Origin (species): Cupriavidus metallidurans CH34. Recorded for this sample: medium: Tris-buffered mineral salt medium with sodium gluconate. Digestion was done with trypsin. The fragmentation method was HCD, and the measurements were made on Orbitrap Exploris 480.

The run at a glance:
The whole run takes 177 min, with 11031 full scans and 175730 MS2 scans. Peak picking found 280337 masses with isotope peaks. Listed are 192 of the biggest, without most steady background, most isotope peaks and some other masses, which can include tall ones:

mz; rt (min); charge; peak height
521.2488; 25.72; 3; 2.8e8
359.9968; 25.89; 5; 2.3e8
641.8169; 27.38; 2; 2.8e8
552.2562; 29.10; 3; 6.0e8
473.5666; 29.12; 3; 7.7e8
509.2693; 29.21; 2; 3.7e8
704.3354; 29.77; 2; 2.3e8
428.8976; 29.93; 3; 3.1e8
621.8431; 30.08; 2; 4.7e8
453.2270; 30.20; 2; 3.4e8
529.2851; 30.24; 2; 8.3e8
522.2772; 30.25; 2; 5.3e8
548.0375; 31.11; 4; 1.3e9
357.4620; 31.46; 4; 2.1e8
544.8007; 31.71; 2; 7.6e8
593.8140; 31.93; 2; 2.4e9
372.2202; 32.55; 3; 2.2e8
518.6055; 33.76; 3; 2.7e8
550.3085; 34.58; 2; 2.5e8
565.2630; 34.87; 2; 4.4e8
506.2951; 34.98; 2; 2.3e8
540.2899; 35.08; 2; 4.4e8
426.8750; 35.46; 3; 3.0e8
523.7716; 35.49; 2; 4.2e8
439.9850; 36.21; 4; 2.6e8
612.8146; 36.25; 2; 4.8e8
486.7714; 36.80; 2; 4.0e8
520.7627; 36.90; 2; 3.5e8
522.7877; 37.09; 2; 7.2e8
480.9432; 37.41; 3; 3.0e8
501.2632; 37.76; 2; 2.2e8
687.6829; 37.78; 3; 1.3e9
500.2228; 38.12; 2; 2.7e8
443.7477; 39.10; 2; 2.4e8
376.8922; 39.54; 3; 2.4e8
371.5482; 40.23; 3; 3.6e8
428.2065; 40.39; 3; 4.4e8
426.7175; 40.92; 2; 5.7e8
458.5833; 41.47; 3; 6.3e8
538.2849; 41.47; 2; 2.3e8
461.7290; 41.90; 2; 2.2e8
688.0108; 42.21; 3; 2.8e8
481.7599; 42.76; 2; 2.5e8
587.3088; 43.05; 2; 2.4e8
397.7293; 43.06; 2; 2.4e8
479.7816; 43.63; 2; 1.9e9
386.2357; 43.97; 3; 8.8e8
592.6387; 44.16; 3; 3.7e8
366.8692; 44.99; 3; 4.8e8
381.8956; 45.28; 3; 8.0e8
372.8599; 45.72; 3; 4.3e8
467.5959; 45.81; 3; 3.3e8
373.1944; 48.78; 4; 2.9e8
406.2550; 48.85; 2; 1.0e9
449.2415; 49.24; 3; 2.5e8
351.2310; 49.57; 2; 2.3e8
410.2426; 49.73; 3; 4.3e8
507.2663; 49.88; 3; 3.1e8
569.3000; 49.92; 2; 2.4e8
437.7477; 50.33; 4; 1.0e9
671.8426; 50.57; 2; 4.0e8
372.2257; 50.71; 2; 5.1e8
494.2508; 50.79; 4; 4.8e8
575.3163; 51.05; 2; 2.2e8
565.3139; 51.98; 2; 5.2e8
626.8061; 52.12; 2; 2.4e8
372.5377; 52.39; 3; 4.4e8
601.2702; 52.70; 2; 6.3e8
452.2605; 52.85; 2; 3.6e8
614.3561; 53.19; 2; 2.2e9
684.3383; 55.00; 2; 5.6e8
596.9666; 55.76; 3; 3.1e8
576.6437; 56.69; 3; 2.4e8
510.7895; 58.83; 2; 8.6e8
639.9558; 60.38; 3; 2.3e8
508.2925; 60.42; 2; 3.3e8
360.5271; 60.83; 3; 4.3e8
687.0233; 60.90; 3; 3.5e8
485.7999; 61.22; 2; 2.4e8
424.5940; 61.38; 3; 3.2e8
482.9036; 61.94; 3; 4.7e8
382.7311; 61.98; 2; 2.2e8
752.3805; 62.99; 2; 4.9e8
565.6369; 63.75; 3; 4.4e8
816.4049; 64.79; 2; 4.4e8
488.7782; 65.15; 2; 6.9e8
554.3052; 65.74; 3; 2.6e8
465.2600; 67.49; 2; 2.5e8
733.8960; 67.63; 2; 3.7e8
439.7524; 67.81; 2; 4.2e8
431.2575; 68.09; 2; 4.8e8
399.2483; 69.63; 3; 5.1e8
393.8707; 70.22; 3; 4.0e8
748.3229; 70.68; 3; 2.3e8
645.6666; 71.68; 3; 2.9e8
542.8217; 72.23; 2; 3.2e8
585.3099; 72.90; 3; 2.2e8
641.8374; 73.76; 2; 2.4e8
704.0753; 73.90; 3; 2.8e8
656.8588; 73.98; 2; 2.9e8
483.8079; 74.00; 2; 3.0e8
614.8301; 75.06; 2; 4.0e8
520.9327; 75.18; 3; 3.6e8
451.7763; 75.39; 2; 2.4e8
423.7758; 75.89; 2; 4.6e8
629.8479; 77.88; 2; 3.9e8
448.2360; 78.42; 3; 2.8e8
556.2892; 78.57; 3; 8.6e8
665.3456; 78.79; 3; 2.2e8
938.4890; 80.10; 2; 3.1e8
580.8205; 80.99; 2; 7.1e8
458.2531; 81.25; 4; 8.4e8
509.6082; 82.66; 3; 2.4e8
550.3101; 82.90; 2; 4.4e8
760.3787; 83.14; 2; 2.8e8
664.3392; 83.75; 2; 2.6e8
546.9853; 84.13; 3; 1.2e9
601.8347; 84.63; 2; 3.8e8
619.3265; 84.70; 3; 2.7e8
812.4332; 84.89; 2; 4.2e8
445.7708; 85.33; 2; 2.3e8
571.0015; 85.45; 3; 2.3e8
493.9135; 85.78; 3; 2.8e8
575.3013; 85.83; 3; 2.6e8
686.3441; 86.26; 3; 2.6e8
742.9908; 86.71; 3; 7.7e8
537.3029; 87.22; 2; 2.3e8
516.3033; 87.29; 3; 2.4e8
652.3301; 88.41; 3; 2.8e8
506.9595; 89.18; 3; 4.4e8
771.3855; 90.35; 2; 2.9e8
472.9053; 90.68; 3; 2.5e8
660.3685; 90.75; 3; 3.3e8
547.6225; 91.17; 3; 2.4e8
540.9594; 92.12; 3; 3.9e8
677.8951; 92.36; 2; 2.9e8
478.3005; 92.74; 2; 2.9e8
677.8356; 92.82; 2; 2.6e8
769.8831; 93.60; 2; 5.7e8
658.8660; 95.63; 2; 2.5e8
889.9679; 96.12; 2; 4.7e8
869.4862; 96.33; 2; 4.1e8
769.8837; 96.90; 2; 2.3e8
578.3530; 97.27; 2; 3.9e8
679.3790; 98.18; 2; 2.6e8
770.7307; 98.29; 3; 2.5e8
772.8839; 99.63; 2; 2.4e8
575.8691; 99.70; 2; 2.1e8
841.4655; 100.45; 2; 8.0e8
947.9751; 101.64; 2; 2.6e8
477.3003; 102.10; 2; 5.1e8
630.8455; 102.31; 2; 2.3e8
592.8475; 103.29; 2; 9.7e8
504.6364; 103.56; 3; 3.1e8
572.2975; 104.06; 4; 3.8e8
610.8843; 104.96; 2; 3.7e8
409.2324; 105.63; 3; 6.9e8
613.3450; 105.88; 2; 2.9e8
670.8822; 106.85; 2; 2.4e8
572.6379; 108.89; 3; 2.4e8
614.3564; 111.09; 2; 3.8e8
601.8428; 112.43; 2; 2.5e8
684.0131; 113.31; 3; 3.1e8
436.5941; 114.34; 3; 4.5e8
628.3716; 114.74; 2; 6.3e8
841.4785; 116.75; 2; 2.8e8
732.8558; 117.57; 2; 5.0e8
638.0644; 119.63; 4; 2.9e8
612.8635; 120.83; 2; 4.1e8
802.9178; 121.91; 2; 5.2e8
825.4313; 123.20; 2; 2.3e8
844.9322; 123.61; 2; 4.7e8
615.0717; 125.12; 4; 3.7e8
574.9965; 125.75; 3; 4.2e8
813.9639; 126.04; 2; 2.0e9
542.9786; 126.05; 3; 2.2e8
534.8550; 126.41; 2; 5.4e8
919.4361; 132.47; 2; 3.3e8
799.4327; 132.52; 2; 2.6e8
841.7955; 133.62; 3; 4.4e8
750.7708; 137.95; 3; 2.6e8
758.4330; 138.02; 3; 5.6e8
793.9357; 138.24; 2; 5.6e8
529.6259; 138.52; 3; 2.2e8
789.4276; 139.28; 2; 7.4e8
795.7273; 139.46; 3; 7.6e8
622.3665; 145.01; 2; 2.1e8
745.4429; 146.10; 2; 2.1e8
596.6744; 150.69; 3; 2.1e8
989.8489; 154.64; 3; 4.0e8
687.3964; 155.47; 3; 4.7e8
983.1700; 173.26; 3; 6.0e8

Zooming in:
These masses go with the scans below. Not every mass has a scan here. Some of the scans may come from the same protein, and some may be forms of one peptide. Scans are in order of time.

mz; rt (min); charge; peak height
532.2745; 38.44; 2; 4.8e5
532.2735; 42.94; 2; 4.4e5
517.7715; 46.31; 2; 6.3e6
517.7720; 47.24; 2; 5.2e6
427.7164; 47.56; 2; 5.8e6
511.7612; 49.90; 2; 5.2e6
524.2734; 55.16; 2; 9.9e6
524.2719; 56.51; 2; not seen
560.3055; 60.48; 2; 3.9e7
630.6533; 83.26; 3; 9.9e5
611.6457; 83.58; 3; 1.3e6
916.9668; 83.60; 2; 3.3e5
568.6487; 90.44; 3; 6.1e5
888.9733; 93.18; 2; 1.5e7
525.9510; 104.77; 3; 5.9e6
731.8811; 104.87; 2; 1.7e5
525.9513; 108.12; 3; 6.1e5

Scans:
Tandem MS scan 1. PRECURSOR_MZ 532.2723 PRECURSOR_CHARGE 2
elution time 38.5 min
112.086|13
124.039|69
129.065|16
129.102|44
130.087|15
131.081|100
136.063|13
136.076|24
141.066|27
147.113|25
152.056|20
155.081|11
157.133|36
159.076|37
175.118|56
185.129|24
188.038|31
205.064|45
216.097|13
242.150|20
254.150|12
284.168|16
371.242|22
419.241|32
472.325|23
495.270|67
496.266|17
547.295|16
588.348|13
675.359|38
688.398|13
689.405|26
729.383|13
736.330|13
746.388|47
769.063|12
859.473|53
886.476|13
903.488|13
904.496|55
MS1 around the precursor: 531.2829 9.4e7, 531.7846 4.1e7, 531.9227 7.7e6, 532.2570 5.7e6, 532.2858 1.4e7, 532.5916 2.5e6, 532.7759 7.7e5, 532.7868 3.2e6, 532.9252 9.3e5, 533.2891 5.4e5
Peptide: GM[Oxidation]LAQQPFR, 0.99
What each peak is:
112.09  immonium R-NH3
141.07  b2-CH4SO
175.12  y1
205.06  b2
254.15  b3-CH4SO
419.24  y3
547.30  y4
675.36  y5
746.39  y6
859.47  y7

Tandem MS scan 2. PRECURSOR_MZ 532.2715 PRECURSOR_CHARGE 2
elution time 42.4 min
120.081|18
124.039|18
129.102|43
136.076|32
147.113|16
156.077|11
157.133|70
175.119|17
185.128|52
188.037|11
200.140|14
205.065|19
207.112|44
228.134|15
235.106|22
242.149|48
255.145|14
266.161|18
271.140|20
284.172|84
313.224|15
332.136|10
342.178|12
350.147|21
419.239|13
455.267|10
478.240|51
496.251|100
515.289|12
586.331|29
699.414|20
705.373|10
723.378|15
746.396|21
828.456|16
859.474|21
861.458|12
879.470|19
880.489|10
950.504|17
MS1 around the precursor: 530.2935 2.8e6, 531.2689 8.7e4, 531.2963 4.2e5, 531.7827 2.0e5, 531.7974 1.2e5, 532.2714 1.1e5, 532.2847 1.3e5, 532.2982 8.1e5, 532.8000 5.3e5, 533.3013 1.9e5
The same precursor as scan 1, but 4 min later. Recurring here: scan 1's b2, y1, y3, y6 and y7.
Peptide: GM[Oxidation]LAQQPFR, 0.90
What each peak is:
120.08  immonium F
175.12  y1
205.07  b2
419.24  y3
746.40  y6
859.47  y7
Probable second peptide in the scan: AYELATAAPR, charge 2, m/z 531.78; its peaks: b2 235.11, y5 515.29, y6 586.33, y7 699.41, y8 828.46

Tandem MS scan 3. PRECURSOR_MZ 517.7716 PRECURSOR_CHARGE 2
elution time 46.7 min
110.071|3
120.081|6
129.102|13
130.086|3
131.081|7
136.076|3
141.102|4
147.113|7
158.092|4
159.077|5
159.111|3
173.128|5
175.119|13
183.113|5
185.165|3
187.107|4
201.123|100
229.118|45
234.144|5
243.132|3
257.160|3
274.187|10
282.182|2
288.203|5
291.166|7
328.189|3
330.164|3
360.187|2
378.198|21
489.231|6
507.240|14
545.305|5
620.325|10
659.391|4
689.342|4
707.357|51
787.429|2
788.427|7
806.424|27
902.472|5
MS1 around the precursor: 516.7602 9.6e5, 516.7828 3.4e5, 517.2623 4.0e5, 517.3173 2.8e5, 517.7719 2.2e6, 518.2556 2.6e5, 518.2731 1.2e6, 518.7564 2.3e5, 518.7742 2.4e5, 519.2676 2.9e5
Peptide: DLVSIESGSK, 0.99
What each peak is:
129.10  y1-H2O
130.09  y1-NH3
147.11  y1
159.11  int. VS-CO
187.11  int. VS
201.12  a2
229.12  b2
234.14  y2
243.13  int. IE
291.17  y3
328.19  b3
330.16  int. SIE
360.19  y4-H2O
378.20  y4
489.23  y5-H2O
507.24  y5
620.33  y6
689.34  y7-H2O
707.36  y7
806.42  y8

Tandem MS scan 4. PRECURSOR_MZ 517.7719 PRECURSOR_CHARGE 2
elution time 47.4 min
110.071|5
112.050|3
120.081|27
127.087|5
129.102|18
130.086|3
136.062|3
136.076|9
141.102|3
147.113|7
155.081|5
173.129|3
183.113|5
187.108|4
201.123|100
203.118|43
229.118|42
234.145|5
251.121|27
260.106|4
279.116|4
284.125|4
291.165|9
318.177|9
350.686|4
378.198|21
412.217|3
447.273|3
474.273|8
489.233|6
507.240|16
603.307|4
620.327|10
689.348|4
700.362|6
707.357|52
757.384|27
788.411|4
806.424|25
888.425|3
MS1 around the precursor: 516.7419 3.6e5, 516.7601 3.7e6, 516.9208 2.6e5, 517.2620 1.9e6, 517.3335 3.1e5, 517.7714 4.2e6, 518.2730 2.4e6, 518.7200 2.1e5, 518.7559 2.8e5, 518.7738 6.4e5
The same precursor as scan 3. Shared peaks include that scan's y1, y2, y3, y4, y5, y6, y7 and y8.
Peptide: DLVSIESGSK, 0.99
What each peak is:
129.10  y1-H2O
130.09  y1-NH3
147.11  y1
187.11  int. VS
201.12  a2
229.12  b2
234.15  y2
291.17  y3
378.20  y4
489.23  y5-H2O
507.24  y5
620.33  y6
689.35  y7-H2O
707.36  y7
788.41  y8-H2O
806.42  y8
888.43  b9

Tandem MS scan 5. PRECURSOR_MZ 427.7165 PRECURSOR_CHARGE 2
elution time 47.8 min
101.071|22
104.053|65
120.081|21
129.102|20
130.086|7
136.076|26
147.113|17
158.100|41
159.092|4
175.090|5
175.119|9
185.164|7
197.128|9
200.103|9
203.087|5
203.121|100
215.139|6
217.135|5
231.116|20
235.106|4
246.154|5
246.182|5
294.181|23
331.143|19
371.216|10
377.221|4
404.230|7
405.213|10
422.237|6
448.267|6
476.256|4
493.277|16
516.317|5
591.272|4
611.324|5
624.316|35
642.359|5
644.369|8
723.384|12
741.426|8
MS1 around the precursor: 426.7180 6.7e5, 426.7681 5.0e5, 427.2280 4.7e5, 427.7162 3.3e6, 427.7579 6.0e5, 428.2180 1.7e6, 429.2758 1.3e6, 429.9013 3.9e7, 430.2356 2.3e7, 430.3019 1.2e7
Peptide: MVMAQFK, 0.99
What each peak is:
101.07  immonium Q
104.05  immonium M
120.08  immonium F
129.10  y1-H2O
130.09  y1-NH3
147.11  y1
200.10  int. AQ
203.12  a2
231.12  b2
294.18  y2
331.14  int. MAQ
404.23  y3-H2O
405.21  y3-NH3
422.24  y3
493.28  y4
624.32  y5
723.38  y6

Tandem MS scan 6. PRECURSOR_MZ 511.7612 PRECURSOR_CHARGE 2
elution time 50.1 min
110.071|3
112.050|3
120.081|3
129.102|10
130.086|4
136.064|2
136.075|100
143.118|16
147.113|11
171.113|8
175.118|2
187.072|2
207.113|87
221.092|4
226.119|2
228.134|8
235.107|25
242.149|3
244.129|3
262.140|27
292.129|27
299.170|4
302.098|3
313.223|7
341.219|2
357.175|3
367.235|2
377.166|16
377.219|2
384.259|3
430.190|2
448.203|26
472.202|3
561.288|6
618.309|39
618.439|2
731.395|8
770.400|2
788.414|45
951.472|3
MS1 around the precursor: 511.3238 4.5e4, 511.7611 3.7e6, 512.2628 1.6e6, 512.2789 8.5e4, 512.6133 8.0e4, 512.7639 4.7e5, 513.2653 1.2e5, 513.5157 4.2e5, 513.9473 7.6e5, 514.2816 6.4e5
Peptide: AYGLGIADDK, 0.99
What each peak is:
129.10  y1-H2O
130.09  y1-NH3
136.08  immonium Y
143.12  int. GL-CO
147.11  y1
171.11  int. GL
187.07  int. AD
207.11  a2
221.09  int. YG
228.13  int. GLG
235.11  b2
242.15  int. GIA
244.13  y2-H2O
262.14  y2
292.13  b3
302.10  int. ADD
341.22  int. GLGI
357.18  int. GIAD
377.17  y3
430.19  y4-H2O
448.20  y4
561.29  y5
618.31  y6
731.40  y7
770.40  y8-H2O
788.41  y8
951.47  y9

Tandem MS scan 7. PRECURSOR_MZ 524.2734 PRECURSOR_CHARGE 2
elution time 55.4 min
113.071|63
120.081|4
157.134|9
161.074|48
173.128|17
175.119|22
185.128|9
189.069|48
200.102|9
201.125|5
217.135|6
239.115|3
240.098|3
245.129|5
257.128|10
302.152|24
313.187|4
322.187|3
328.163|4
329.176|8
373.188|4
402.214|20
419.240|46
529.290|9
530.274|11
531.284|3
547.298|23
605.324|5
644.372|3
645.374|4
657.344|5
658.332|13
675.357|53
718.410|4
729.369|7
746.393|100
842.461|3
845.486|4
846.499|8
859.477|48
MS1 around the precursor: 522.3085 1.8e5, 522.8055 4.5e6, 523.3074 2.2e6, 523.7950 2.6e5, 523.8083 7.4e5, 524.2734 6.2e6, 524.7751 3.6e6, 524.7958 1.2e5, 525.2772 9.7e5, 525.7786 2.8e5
Against scan 2, this peptide measures about 16.00 Da lighter. The peaks in common include that scan's y1, y3, y6 and y7. Shifted by that mass: that scan's b2 to 189.07.
Peptide: GMLAQQPFR, 0.99
What each peak is:
120.08  immonium F
157.13  int. LA-CO
161.07  a2
175.12  y1
185.13  int. LA
189.07  b2
200.10  int. AQ
217.14  int. PF-CO
245.13  int. PF
302.15  b3
313.19  int. LAQ
322.19  y2
328.16  int. AQQ
373.19  b4
402.21  y3-NH3
419.24  y3
529.29  y4-H2O
530.27  y4-NH3
547.30  y4
658.33  y5-NH3
675.36  y5
729.37  y6-NH3
746.39  y6
859.48  y7

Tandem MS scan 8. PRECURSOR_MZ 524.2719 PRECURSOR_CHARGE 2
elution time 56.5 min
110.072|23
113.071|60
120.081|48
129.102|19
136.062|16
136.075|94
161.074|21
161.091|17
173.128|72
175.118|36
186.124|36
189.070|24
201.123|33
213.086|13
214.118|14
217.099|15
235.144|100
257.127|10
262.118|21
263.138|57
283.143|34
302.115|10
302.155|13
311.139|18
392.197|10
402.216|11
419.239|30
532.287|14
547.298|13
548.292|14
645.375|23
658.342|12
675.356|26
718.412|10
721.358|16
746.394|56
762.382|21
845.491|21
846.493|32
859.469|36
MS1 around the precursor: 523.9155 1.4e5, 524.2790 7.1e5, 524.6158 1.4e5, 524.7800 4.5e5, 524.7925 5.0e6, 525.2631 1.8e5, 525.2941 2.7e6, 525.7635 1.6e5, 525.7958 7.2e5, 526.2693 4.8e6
The same precursor as scan 7. The peaks in common include that scan's b2, b3, y1, y3, y4, y5, y6 and y7.
Peptide: GMLAQQPFR, 0.99
What each peak is:
120.08  immonium F
161.07  a2
175.12  y1
189.07  b2
302.16  b3
402.22  y3-NH3
419.24  y3
547.30  y4
675.36  y5
746.39  y6
859.47  y7

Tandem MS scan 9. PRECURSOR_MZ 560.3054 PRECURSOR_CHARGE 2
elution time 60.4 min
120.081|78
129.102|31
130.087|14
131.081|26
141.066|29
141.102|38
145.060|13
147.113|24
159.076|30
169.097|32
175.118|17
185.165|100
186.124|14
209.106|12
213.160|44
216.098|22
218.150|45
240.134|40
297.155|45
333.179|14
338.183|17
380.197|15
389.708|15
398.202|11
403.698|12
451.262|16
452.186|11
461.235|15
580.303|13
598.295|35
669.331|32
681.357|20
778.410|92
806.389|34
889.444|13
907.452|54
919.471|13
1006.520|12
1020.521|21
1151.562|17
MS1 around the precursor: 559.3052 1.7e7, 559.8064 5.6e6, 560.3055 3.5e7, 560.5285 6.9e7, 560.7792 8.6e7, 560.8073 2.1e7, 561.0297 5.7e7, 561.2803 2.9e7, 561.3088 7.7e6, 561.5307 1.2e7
Peptide: LVEPTEIYR, 0.99
What each peak is:
175.12  y1
185.17  a2
213.16  b2
338.18  y2
389.71  y6 2+
451.26  y3
580.30  y4
681.36  y5
778.41  y6
889.44  y7-H2O
907.45  y7
1006.52  y8
Probable second peptide in the scan: GTVPAQTASGAFMTLHAHQDAK, charge 4, m/z 560.53; its peaks: y1 147.11, b2 159.08, y2 218.15, y3 333.18, y4 461.24, y5 598.30, y6 669.33, y7 806.39, y8 919.47, y9 1020.52, y10 1151.56

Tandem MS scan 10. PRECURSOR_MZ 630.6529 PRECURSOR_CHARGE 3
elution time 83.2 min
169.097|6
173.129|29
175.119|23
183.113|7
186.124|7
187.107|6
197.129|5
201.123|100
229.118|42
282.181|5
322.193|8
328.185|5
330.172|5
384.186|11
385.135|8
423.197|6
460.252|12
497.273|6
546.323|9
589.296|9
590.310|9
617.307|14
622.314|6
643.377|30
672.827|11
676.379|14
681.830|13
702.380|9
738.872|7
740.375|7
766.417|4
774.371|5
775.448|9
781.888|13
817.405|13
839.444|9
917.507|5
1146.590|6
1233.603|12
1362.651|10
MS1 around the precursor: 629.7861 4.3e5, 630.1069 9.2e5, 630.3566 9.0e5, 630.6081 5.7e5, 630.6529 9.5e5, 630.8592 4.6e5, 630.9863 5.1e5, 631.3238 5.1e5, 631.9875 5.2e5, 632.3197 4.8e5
Relative to scan 4, the neutral mass is about 855.41 Da heavier. Shared peaks include that scan's b2. Moved by the same mass: scan 4's y4 to 1233.60 (y11 here), y5 to 1362.65 (y12 here).
Peptide: DLVSIESGSK[Carbamidomethyl]DIEGLDR, 0.70
What each peak is:
169.10  int. VS-H2O
175.12  y1
187.11  int. VS
201.12  a2
229.12  b2
328.19  b3
460.25  y4
589.30  y5
617.31  y11 2+
672.83  y12-H2O 2+
681.83  y12 2+
702.38  y6
781.89  y14 2+
817.41  y7
1233.60  y11
1362.65  y12

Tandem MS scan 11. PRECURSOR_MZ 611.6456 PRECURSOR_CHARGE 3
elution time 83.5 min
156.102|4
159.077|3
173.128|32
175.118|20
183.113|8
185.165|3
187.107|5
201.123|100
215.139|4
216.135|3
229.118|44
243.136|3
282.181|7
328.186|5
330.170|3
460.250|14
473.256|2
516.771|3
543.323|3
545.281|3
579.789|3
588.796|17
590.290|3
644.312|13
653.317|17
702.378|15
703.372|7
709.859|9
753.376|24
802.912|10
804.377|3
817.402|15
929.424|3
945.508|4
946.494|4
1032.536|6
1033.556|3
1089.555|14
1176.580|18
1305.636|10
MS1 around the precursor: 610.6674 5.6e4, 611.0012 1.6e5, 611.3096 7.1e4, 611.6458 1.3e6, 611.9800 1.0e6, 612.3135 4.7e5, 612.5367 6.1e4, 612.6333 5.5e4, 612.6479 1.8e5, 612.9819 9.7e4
Against scan 4, the neutral mass is about 798.39 Da heavier. The peaks in common include that scan's b2. Moved by the same mass: scan 4's y1 to 945.51 (y8 here), y2 to 1032.54 (y9 here), y3 to 1089.56 (y10 here), y4 to 1176.58 (y11 here), y5 to 1305.64 (y12 here).
Peptide: DLVSIESGSKDIEGLDR, 0.99
What each peak is:
175.12  y1
187.11  int. VS
201.12  a2
215.14  int. IE-CO
216.14  int. SK
229.12  b2
243.14  int. IE
328.19  b3
460.25  y4
473.26  y8 2+
516.77  y9 2+
545.28  y10 2+
579.79  y11-H2O 2+
588.80  y11 2+
644.31  y12-H2O 2+
653.32  y12 2+
702.38  y6
709.86  y13 2+
753.38  y14 2+
802.91  y15 2+
817.40  y7
945.51  y8
1032.54  y9
1089.56  y10
1176.58  y11
1305.64  y12

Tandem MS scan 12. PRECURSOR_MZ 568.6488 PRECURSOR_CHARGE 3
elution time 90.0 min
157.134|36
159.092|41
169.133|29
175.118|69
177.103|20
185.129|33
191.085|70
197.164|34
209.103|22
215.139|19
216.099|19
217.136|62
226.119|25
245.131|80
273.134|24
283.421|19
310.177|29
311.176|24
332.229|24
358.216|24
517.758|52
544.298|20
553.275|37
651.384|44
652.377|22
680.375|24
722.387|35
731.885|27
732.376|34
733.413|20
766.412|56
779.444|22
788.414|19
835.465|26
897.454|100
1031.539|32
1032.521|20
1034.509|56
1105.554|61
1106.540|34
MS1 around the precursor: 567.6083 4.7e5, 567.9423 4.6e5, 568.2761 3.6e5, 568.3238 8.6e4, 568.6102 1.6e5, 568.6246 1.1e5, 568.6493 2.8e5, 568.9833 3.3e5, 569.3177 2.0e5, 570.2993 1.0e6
Peptide: KIMLIAHMDTVYLR, 0.99
What each peak is:
175.12  y1
358.22  int. IML
517.76  y8 2+
553.28  y9 2+
651.38  y5
731.89  y12 2+
766.41  y6
788.41  y13 2+
897.45  y7
1034.51  y8
1105.55  y9

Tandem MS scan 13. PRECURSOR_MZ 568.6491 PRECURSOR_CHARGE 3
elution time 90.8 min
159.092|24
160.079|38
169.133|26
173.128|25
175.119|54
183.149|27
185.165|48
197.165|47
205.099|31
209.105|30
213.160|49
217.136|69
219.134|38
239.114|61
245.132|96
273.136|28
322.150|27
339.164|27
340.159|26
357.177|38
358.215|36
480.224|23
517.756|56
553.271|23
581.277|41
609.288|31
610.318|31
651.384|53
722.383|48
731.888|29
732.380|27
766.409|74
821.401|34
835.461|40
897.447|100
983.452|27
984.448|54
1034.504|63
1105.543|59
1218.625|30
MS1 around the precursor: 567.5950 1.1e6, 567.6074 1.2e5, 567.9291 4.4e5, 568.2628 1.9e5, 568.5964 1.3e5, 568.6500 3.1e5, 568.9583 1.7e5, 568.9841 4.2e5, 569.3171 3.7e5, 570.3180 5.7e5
Same precursor as scan 12. The peaks in common include scan 12's y5, y6, y7, y8, y8 2+, y9, y9 2+ and y12 2+.
Peptide: KIMLIAHMDTVYLR, 0.99
What each peak is:
175.12  y1
358.22  int. IML
517.76  y8 2+
553.27  y9 2+
651.38  y5
731.89  y12 2+
766.41  y6
897.45  y7
1034.50  y8
1105.54  y9
1218.63  y10

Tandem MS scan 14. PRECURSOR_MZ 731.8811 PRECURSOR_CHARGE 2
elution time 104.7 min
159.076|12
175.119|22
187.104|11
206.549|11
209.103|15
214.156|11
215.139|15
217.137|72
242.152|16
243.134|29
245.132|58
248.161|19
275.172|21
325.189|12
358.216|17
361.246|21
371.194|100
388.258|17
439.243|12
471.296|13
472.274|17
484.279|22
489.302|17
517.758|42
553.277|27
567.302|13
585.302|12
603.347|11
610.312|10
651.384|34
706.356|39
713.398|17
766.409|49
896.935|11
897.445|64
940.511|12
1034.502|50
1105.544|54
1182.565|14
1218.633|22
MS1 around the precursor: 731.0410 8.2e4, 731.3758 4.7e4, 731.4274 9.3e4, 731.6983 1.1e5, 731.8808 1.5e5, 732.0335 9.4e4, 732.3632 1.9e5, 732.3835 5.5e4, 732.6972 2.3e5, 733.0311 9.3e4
Compared with scan 12, this peptide measures about 241.18 Da lighter. Shared peaks include scan 12's y1, y5, y6, y7, y8, y8 2+, y9 and y9 2+.
Peptide: MLIAHMDTVYLR, 0.99
What each peak is:
175.12  y1
209.10  int. AH
217.14  a2
245.13  b2
358.22  b3
517.76  y8 2+
553.28  y9 2+
651.38  y5
766.41  y6
897.45  y7
1034.50  y8
1105.54  y9
1218.63  y10

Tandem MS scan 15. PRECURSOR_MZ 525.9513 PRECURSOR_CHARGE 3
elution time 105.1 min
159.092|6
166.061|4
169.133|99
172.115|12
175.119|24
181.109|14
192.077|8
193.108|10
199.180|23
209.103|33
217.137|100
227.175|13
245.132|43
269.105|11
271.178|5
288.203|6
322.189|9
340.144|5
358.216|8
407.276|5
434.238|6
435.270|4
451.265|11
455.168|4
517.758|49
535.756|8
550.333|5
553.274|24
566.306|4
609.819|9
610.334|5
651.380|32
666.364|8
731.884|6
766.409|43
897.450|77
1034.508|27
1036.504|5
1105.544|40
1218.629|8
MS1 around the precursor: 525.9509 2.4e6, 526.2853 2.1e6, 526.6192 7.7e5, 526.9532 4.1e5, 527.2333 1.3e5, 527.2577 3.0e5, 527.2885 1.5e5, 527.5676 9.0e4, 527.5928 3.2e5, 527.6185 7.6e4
Relative to scan 14, this peptide measures about 113.08 Da heavier. The peaks in common include that scan's y5, y6, y7, y8, y8 2+, y9, y9 2+ and y10. Moved by the same mass: scan 14's b2 to 358.22 (b3 here).
Peptide: IMLIAHMDTVYLR, 0.99
What each peak is:
175.12  y1
181.11  int. AH-CO
199.18  int. LI-CO
209.10  int. AH
217.14  a2
227.18  int. LI
245.13  b2
269.11  int. HM
271.18  y2-NH3
288.20  y2
322.19  int. IAH
340.14  int. AHM
358.22  b3
434.24  y3-NH3
435.27  int. LIAH
451.27  y3
455.17  int. AHMD
517.76  y8 2+
550.33  y4
553.27  y9 2+
609.82  y10 2+
651.38  y5
666.36  y11 2+
731.88  y12 2+
766.41  y6
897.45  y7
1034.51  y8
1105.54  y9
1218.63  y10

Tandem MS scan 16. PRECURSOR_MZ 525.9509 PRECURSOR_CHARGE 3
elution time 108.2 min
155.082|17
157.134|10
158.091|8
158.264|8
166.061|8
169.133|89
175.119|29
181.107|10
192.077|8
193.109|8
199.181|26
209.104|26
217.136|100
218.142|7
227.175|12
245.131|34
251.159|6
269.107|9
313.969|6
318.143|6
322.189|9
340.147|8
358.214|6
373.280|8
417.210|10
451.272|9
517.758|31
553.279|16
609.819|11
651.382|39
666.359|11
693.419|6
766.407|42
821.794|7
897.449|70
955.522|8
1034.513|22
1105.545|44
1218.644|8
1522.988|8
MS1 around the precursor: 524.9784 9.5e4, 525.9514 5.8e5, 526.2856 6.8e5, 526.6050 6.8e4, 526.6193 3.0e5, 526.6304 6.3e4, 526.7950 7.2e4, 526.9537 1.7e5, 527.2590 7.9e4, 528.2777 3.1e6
Same precursor as scan 15, but 3 min later. Shared peaks include scan 15's y7, y8, y8 2+, y9, y9 2+, y10, y10 2+ and y11 2+.
Peptide: IMLIAHMDTVYLR, 0.99
What each peak is:
158.09  y1-NH3
175.12  y1
181.11  int. AH-CO
199.18  int. LI-CO
209.10  int. AH
217.14  a2
218.14  a2 isotope
227.18  int. LI
245.13  b2
269.11  int. HM
322.19  int. IAH
358.21  b3
451.27  y3
517.76  y8 2+
553.28  y9 2+
609.82  y10 2+
651.38  y5
666.36  y11 2+
766.41  y6
897.45  y7
1034.51  y8
1105.55  y9
1218.64  y10

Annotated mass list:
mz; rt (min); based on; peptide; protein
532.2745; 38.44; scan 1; GM[Oxidation]LAQQPFR; Carboxypeptidase G2 (CPDG2) (Q1LSG6)
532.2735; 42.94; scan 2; GM[Oxidation]LAQQPFR; Carboxypeptidase G2 (CPDG2) (Q1LSG6)
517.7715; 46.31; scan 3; DLVSIESGSK; Carboxypeptidase G2 (CPDG2) (Q1LSG6)
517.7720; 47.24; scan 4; DLVSIESGSK; Carboxypeptidase G2 (CPDG2) (Q1LSG6)
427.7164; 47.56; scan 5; MVMAQFK; Carboxypeptidase G2 (CPDG2) (Q1LSG6)
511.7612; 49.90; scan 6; AYGLGIADDK; Carboxypeptidase G2 (CPDG2) (Q1LSG6)
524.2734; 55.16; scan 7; GMLAQQPFR; Carboxypeptidase G2 (CPDG2) (Q1LSG6)
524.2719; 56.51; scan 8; GMLAQQPFR; Carboxypeptidase G2 (CPDG2) (Q1LSG6)
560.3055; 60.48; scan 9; LVEPTEIYR; Carboxypeptidase G2 (CPDG2) (Q1LSG6)
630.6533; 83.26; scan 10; DLVSIESGSK[Carbamidomethyl]DIEGLDR (uncertain); Carboxypeptidase G2 (CPDG2) (Q1LSG6), if the peptide is right
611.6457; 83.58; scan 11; DLVSIESGSKDIEGLDR; Carboxypeptidase G2 (CPDG2) (Q1LSG6)
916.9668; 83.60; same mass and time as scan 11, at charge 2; DLVSIESGSKDIEGLDR; Carboxypeptidase G2 (CPDG2) (Q1LSG6)
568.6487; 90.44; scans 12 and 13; KIMLIAHMDTVYLR; Carboxypeptidase G2 (CPDG2) (Q1LSG6)
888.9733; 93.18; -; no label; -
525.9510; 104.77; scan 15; IMLIAHMDTVYLR; Carboxypeptidase G2 (CPDG2) (Q1LSG6)
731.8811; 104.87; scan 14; MLIAHMDTVYLR; Carboxypeptidase G2 (CPDG2) (Q1LSG6)
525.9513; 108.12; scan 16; IMLIAHMDTVYLR; Carboxypeptidase G2 (CPDG2) (Q1LSG6)

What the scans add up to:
- Scans 1, 2, 3, 4, 5, 6, 7, 8, 9, 11, 12, 13, 14, 15 and 16: 9 peptides of Carboxypeptidase G2 (CPDG2) (Rmet_0024, Q1LSG6). These scans cover residues 59-75, 93-101, 112-118, 124-146 and 152-161 of its 438 residues. Scan 10 may belong here too.